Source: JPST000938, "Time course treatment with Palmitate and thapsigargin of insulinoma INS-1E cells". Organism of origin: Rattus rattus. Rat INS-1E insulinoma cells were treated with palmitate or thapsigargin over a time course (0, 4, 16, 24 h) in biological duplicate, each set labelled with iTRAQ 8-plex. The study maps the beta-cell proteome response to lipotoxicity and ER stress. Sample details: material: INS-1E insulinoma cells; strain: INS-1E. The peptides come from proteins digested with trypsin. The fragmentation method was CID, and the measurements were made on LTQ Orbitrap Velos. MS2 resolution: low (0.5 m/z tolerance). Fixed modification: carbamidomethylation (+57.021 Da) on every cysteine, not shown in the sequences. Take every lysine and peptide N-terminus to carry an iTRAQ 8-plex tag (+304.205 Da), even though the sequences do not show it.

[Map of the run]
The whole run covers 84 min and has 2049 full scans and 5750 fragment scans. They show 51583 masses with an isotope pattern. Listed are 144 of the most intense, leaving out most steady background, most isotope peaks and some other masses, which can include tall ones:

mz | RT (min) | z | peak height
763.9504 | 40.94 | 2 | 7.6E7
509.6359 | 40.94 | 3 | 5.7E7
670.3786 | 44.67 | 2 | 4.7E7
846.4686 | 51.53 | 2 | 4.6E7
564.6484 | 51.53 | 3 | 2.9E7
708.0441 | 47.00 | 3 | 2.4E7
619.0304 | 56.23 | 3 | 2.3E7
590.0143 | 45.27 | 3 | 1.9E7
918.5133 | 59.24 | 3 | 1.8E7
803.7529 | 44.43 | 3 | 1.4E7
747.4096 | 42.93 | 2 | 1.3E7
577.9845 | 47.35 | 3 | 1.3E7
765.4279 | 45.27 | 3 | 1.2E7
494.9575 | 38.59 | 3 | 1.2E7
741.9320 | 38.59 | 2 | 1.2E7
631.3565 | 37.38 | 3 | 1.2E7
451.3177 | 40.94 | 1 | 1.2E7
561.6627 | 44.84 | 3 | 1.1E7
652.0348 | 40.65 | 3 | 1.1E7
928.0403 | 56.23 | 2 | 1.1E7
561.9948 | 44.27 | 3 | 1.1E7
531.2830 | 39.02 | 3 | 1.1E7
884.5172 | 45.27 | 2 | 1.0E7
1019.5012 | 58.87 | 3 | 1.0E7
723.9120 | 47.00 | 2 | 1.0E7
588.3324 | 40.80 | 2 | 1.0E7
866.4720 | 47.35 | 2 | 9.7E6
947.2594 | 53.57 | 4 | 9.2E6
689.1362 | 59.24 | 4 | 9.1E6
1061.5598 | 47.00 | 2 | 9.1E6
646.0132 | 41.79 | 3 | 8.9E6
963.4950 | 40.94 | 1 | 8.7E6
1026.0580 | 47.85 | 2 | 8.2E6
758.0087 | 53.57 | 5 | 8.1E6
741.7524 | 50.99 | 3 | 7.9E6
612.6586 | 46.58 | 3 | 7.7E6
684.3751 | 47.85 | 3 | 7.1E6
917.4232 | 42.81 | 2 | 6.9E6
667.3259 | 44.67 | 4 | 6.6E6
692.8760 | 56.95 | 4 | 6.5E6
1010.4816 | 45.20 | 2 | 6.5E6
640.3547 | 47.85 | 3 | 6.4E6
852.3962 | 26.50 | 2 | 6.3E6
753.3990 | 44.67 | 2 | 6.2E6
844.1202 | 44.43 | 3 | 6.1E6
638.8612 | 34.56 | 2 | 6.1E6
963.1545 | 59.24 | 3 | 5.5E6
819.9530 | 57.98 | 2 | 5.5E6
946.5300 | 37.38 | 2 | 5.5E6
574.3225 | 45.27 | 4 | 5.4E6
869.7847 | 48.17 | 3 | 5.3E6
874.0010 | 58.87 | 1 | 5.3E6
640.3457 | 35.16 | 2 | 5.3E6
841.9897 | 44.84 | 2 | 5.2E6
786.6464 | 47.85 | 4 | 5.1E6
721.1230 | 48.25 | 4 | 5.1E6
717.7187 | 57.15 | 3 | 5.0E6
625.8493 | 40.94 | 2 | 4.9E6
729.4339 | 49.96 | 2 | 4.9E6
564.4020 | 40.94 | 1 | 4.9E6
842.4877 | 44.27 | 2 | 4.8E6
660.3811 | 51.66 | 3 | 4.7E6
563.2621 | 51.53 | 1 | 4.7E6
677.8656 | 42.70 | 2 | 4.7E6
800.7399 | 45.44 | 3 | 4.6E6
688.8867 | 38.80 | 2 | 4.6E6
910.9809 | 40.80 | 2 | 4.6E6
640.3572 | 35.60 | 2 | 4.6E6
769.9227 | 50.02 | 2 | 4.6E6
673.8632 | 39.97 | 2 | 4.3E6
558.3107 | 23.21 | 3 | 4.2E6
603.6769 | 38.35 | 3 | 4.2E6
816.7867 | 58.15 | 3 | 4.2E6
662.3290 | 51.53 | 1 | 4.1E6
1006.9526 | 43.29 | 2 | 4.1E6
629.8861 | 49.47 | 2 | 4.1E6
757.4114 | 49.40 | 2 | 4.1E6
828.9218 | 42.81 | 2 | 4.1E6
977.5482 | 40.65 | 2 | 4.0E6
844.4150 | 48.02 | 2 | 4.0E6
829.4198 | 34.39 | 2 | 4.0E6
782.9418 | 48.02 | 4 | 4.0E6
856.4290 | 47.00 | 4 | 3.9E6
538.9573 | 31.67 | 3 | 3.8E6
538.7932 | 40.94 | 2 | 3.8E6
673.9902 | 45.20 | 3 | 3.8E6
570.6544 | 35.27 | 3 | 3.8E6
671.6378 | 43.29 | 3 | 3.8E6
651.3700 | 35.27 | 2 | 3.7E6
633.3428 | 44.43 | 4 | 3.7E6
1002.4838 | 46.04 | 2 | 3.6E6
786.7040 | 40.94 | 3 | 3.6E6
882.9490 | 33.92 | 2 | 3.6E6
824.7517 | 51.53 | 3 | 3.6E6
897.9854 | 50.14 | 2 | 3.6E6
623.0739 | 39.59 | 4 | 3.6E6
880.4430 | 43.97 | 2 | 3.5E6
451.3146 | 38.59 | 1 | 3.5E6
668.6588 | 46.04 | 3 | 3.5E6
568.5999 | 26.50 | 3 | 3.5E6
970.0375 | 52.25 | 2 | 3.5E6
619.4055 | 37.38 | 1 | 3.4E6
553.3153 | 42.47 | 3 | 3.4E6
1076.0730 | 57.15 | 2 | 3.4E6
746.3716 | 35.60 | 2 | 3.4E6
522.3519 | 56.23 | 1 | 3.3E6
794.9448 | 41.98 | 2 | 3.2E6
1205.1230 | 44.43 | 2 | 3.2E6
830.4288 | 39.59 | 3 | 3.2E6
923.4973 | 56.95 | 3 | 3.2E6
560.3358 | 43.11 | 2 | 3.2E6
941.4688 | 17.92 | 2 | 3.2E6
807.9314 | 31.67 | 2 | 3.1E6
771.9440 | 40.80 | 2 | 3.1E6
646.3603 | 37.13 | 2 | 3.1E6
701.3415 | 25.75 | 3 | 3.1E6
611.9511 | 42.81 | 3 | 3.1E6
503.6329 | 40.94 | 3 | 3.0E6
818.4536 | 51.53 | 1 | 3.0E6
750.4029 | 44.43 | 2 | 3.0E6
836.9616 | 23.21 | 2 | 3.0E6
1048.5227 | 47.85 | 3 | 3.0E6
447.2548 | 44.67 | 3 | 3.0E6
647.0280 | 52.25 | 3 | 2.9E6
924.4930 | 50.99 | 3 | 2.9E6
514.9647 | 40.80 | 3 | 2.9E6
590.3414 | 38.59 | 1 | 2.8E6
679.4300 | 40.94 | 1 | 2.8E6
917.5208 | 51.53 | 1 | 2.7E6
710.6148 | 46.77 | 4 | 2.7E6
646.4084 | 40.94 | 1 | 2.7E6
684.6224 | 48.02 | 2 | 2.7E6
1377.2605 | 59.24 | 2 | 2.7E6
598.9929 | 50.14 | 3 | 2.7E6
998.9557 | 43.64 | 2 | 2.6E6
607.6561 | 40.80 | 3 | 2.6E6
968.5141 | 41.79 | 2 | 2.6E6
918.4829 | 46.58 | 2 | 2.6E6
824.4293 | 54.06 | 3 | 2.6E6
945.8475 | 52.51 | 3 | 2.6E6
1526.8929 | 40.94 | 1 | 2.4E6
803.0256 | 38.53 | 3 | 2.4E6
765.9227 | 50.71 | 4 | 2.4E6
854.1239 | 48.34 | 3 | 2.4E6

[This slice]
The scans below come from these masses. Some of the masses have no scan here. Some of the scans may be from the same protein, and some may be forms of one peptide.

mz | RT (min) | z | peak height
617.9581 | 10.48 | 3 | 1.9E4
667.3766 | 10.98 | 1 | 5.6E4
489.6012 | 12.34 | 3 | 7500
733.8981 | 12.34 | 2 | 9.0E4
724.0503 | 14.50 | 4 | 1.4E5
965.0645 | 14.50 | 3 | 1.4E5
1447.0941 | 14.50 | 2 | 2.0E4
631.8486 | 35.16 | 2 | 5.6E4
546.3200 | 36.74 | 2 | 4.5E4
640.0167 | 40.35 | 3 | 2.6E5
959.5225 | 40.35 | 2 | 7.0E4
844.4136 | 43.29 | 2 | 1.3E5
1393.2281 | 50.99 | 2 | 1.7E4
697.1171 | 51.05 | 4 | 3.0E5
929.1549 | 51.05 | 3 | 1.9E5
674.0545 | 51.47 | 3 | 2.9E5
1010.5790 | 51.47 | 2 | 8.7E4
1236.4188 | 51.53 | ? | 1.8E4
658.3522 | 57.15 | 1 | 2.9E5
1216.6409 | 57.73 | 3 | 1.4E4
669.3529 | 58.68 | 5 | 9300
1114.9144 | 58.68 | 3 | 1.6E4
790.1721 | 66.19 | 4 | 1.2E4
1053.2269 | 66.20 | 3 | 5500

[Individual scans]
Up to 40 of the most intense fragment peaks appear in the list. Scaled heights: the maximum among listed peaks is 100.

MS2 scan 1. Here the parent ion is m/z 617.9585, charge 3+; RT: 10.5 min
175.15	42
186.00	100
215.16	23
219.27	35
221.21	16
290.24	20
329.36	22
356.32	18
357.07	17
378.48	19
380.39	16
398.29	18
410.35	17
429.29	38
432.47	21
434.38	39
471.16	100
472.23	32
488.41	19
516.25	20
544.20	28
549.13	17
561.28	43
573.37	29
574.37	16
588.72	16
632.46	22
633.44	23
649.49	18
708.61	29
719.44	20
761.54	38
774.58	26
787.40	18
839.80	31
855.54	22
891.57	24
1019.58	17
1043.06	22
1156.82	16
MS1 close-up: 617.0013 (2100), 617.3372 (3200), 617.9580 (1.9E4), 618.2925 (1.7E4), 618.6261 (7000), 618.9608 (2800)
Fragment ions:
175.15: y1 +R
432.47: y3 +QE
561.28: y4 +E
632.46: y5 +A
761.54: y6 +E
1019.58: y8 +EE
588.72: y9^2 +R
434.38: b1 +E
839.80: b11^2
649.49: a3
Suggested sequence: ENEREEEAEQER
Certainty: 99%
From: Neurosecretory protein VGF (Vgf, P20156, Rattus norvegicus)

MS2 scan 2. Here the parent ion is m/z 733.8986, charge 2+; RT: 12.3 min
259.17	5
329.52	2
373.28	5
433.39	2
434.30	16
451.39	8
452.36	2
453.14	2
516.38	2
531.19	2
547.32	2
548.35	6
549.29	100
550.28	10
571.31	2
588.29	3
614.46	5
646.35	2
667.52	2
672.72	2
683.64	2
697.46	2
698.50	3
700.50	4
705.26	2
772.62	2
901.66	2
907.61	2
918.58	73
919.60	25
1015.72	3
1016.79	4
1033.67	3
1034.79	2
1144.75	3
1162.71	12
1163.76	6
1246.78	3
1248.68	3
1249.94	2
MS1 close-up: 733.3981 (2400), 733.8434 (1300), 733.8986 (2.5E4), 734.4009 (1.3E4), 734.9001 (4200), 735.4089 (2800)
Fragment ions:
451.39: y1 +K
918.58: y6
1033.67: y7 +D
434.30: b1 +E
549.29: b2 +D
646.35: b3 +P
433.39: y1-H2O
1015.72: y7-H2O
531.19: b2-H2O
452.36: y1 M+1
550.28: b2 M+1
919.60: y6 M+1
1034.79: y7 M+1
Suggested sequence: EDPSGPEK
Certainty: 90%
From: Monocarboxylate transporter 12 (Slc16a12, D4A734, Rattus norvegicus)

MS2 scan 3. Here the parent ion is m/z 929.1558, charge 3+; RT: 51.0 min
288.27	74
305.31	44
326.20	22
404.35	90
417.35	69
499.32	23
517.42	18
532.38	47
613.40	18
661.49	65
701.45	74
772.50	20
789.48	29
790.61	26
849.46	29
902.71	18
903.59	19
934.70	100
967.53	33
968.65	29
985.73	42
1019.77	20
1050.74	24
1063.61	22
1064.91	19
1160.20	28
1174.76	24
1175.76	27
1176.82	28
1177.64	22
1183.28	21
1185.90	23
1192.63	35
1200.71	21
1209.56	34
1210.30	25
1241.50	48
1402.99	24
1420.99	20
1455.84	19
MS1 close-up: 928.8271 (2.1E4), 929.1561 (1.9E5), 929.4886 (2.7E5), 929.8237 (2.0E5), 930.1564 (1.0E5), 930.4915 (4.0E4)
Fragment ions:
288.27: y2 +LR
417.35: y3 +E
532.38: y4 +D
789.48: y6 +QE
902.71: y7 +L
1019.77: y14^2
404.35: b1 +V
934.70: b6
1063.61: b7 +E
772.50: y6-NH3
661.49: b3 or y5
Suggested sequence: VQESADELQKM(ox)LQEDELR
Certainty: 99%
From: ADP-ribosylation factor 5 (Arf5, P84083, Rattus norvegicus)

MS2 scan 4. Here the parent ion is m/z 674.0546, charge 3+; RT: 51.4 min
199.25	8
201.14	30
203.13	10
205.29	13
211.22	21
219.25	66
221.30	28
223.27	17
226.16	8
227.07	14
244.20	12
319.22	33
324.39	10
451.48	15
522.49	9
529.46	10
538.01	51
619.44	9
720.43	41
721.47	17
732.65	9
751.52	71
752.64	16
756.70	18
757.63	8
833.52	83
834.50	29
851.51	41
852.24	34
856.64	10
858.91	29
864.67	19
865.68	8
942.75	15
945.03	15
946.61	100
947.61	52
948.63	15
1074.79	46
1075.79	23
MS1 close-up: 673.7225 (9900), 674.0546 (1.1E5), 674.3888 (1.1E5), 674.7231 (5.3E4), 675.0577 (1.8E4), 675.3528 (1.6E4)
Fragment ions:
319.22: y3 +GEN
751.52: y4 +K
864.67: y5 +L
1074.79: y7 +PI
538.01: y7^2
720.43: b4
833.52: b5 +L
946.61: b6 +L
522.49: b7^2 +P
851.51: b10^2 +ILK
945.03: b12^2 +GE
244.20: y2-H2O
721.47: b4 M+1
752.64: y4 M+1
834.50: b5 M+1
865.68: y5 M+1
947.61: b6 M+1
1075.79: y7 M+1
Suggested sequence: DNGELLPILKGEN
Certainty: 99%
From: Glutaredoxin-3 (Glrx3, Q9JLZ1, Rattus norvegicus)

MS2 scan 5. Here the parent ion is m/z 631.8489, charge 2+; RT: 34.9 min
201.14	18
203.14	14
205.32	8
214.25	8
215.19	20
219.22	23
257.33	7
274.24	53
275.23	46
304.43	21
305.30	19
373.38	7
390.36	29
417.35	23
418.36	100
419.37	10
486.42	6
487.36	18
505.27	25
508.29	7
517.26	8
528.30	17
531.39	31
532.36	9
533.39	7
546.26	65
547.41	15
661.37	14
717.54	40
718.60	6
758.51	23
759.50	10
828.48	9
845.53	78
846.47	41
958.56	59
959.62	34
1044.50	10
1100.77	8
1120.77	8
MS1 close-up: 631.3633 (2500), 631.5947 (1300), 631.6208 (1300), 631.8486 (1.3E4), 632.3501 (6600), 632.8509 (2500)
Fragment ions:
304.43: y2 +ER
417.35: y3 +I
546.26: y4 +E
661.37: y5 +D
758.51: y6 +P
845.53: y7 +S
418.36: b1 +I
505.27: b2 +S
717.54: b4 +PD
528.30: y4-H2O
487.36: b2-H2O
390.36: a1
828.48: b5-H2O or y7-NH3
419.37: b1 M+1
547.41: y4 M+1
718.60: b4 M+1
759.50: y6 M+1
Suggested sequence: ISPDEIER
Certainty: 99%
From: Tumor necrosis factor receptor superfamily member 11B (Tnfrsf11b, O08727, Rattus norvegicus)

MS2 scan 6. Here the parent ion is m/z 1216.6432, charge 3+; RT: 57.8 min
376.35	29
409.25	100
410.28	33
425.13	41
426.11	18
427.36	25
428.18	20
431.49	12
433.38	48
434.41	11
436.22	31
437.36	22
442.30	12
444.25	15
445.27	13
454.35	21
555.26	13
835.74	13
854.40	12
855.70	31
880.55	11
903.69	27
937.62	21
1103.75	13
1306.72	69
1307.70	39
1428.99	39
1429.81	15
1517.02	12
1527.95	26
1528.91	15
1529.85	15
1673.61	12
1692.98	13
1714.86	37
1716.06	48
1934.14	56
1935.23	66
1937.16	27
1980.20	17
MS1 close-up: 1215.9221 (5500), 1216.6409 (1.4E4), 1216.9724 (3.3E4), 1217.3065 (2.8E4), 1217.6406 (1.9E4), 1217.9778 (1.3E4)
Fragment ions:
409.25: y3 +YAR
1714.86: y16
376.35: b1 +A
433.38: b2 +G
903.69: b6
1103.75: b8 +AE
1428.99: b11 +LLV
1527.95: b12 +V
1934.14: b16
1692.98: b30-H2O^2
410.28: y3 M+1
434.41: b2 M+1
1429.81: b11 M+1
1528.91: b12 M+1
1935.23: b16 M+1
Suggested sequence: AGQTLQAELLVVYGADPGSPDVNGRTPIDYAR
Certainty: 90%
From: ARF GTPase-activating protein GIT1 (Git1, Q9Z272, Rattus norvegicus)

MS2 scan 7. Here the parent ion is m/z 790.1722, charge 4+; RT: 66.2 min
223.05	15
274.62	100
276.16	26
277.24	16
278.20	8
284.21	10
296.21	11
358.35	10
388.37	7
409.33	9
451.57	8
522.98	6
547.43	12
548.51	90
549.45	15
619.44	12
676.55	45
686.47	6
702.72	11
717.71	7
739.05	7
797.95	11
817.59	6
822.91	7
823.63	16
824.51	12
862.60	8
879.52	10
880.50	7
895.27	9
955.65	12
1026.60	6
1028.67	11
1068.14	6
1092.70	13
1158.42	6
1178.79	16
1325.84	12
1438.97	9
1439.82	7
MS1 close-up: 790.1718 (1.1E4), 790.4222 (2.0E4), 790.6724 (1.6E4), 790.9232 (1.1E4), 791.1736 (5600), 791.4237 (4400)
Fragment ions:
451.57: y1 +K
548.51: y2 +P
619.44: y3 +A
676.55: y4 +G
823.63: y5 +F
739.05: y11^2
547.43: b2 +EL
1178.79: b9
1325.84: b10 +F
1438.97: b11 +L
1068.14: b17^2
274.62: y2^2 or b2^2
549.45: y2 M+1
1439.82: b11 M+1
Suggested sequence: ELAAEM(ox)AAAFLNENLPESIFGAPK
Certainty: 90%
From: Splicing factor 3B subunit 3 (Sf3b3, E9PT66, Rattus norvegicus)

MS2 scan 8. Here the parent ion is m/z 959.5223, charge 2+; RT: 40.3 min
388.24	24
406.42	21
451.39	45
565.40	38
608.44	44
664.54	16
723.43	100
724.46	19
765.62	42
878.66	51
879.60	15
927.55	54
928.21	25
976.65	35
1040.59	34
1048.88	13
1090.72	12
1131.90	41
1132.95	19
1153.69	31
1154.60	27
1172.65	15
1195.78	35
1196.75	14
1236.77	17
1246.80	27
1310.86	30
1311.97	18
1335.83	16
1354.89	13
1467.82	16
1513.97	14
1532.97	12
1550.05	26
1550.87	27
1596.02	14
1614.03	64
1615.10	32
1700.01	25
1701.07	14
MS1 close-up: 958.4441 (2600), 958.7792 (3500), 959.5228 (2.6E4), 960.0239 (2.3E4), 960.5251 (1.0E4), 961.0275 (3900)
Fragment ions:
451.39: y1 +K
565.40: y2 +N
664.54: y3 +V
765.62: y4 +T
878.66: y5 +L
1048.88: y7 +GL
1195.78: y8 +M(ox)
1310.86: y9 +D
406.42: b1 +T
608.44: b3 +SD
723.43: b4 +D
927.55: b6 +M(ox)G
1040.59: b7 +L
1153.69: b8 +L
1467.82: b11 +TVN
1236.77: b9-H2O
1335.83: b10-H2O
724.46: b4 M+1
879.60: y5 M+1
1154.60: b8 M+1
1196.75: y8 M+1
1311.97: y9 M+1
Suggested sequence: TSDDM(ox)GLLTVNK
Certainty: 99%
From: Bifunctional epoxide hydrolase 2 (Ephx2, P80299, Rattus norvegicus)

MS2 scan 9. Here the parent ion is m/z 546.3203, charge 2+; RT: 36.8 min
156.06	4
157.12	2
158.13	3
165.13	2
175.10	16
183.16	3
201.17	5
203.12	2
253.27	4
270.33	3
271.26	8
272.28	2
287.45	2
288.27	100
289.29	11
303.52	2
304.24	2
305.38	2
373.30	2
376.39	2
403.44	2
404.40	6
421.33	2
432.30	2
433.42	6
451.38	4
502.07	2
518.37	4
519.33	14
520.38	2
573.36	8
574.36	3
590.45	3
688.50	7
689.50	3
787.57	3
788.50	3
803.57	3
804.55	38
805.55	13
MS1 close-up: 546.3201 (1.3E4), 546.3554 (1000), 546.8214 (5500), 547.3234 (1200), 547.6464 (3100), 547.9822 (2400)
Fragment ions:
175.10: y1 +R
288.27: y2 +L
403.44: y3 +D
573.36: y5 +AV
688.50: y6 +D
404.40: b1 +V
519.33: b2 +D
590.45: b3 +A
689.50: b4 +V
804.55: b5 +D
158.13: y1-NH3
270.33: y2-H2O
271.26: y2-NH3
376.39: a1
520.38: b2 M+1
574.36: y5 M+1
805.55: b5 M+1
Suggested sequence: VDAVDLR
Certainty: 99%
From: Zinc finger FYVE domain-containing protein 16 (Zfyve16, D4ADF6, Rattus norvegicus)

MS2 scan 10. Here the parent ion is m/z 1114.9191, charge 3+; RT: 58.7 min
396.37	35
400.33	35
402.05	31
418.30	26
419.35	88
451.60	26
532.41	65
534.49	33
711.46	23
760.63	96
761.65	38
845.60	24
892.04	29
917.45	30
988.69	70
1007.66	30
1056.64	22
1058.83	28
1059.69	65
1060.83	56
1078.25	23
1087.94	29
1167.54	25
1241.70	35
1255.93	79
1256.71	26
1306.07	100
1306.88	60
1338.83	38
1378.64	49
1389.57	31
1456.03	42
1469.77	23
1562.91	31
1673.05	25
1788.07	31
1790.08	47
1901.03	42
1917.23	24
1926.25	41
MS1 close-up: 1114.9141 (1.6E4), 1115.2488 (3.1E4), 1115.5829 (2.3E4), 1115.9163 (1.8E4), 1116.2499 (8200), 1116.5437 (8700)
Fragment ions:
451.60: y1 +K
711.46: y3 +LM(ox)
1306.07: y8
419.35: b1 +N
532.41: b2 +L
760.63: b4 +LD
988.69: b6 +ID
1059.69: b7 +A
1255.93: b9 +PV
1456.03: b11 +TV
1673.05: b13 +CG
1788.07: b14 +D
1901.03: b15 +I
1338.83: b10-H2O
845.60: a5
761.65: b4 M+1
1306.88: y8 M+1
Suggested sequence: NLLDIDAPVTVCGDIHGQFFDLM(ox)K
Certainty: 99%
From: Protein phosphatase 3 catalytic subunit alpha (Ppp3ca, P63329, Rattus norvegicus)

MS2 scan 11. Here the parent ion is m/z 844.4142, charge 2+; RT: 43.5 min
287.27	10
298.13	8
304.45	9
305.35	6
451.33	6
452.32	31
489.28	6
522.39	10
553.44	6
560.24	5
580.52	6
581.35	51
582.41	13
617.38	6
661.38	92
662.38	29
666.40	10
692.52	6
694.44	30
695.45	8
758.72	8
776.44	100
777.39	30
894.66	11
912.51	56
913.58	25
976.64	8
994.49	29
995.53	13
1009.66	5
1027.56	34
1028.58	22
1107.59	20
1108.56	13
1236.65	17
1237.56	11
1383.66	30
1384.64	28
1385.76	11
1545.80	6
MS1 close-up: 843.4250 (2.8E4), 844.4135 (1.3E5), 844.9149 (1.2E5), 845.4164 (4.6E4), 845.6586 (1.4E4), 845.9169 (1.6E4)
Fragment ions:
489.28: y4
560.24: y5 +A
661.38: y6 +T
776.44: y7 +D
994.49: y8 +W(diox)
1107.59: y9 +I
1236.65: y10 +E
452.32: b1 +F
581.35: b2 +E
694.44: b3 +I
912.51: b4 +W(diox)
1027.56: b5 +D
287.27: y2-NH3
894.66: b4-H2O
1009.66: b5-H2O
553.44: a2
666.40: a3
582.41: b2 M+1
662.38: y6 M+1
695.45: b3 M+1
777.39: y7 M+1
913.58: b4 M+1
995.53: y8 M+1
1028.58: b5 M+1
1108.56: y9 M+1
1237.56: y10 M+1
Suggested sequence: FEIW(diox)DTAGQER
Certainty: 90%
From: small monomeric GTPase (Rab5c, F7ERX6, Rattus norvegicus)

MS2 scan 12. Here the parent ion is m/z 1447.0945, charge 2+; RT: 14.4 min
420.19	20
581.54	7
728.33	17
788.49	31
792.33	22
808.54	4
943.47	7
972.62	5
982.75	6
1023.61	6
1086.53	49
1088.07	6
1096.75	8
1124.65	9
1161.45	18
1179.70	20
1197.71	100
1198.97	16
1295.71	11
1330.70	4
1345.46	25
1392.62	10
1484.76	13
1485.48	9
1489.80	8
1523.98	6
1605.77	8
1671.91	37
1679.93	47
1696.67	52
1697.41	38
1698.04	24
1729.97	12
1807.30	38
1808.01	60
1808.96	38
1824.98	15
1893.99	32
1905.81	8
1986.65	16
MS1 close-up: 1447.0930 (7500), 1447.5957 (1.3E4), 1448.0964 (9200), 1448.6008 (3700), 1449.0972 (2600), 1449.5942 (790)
Fragment ions:
788.49: y7
982.75: y9 +HG
1197.71: y12 +GAS
1523.98: y15 +NPD
1808.01: y17 +HF
420.19: b1 +D
1086.53: b7
1484.76: b10 +HFN
1696.67: b12 +PD
1824.98: b14 +GA
1179.70: y12-H2O
1295.71: y13-NH3
1392.62: y14-NH3
1905.81: y18-NH3
1893.99: b15-H2O
943.47: a6
1808.96: y17 M+1
Suggested sequence: DCSSCGDHFNPDGASHGGPQDTDR
Certainty: 90%
From: Copper chaperone for superoxide dismutase (Ccs, Q9JK72, Rattus norvegicus)

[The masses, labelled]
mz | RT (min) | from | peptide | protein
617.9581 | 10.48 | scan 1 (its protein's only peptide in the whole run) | ENEREEEAEQER | Vgf (rests on one peptide)
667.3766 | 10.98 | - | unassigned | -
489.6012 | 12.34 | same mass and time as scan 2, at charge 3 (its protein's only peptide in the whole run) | EDPSGPEK | Slc16a12 (rests on one peptide)
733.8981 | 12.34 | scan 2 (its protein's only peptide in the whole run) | EDPSGPEK | Slc16a12 (rests on one peptide)
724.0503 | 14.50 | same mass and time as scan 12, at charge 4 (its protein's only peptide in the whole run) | DCSSCGDHFNPDGASHGGPQDTDR | Ccs (rests on one peptide)
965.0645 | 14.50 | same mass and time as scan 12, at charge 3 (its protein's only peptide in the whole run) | DCSSCGDHFNPDGASHGGPQDTDR | Ccs (rests on one peptide)
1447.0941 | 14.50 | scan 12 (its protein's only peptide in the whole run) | DCSSCGDHFNPDGASHGGPQDTDR | Ccs (rests on one peptide)
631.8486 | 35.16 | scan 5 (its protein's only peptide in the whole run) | ISPDEIER | Tnfrsf11b (rests on one peptide)
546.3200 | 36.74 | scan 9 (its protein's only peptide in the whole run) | VDAVDLR | Zfyve16 (rests on one peptide)
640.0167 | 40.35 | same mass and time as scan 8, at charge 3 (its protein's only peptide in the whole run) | TSDDM(ox)GLLTVNK | Ephx2 (rests on one peptide)
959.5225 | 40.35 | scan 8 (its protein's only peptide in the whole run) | TSDDM(ox)GLLTVNK | Ephx2 (rests on one peptide)
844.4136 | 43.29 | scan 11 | FEIW(diox)DTAGQER | Rab5c
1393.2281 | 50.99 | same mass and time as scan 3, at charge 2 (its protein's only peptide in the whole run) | VQESADELQKM(ox)LQEDELR | Arf5 (rests on one peptide)
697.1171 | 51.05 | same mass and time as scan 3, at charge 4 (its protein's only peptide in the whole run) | VQESADELQKM(ox)LQEDELR | Arf5 (rests on one peptide)
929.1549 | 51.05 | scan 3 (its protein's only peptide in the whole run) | VQESADELQKM(ox)LQEDELR | Arf5 (rests on one peptide)
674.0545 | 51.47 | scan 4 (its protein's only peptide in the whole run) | DNGELLPILKGEN | Glrx3 (rests on one peptide)
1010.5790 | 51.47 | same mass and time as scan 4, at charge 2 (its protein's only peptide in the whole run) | DNGELLPILKGEN | Glrx3 (rests on one peptide)
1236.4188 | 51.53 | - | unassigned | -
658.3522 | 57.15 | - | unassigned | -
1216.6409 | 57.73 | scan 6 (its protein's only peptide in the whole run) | AGQTLQAELLVVYGADPGSPDVNGRTPIDYAR | Git1 (rests on one peptide)
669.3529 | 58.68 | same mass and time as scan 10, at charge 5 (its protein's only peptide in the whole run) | NLLDIDAPVTVCGDIHGQFFDLM(ox)K | Ppp3ca (rests on one peptide)
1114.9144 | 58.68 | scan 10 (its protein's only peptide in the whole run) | NLLDIDAPVTVCGDIHGQFFDLM(ox)K | Ppp3ca (rests on one peptide)
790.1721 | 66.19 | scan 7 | ELAAEM(ox)AAAFLNENLPESIFGAPK | Sf3b3
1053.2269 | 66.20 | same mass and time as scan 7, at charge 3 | ELAAEM(ox)AAAFLNENLPESIFGAPK | Sf3b3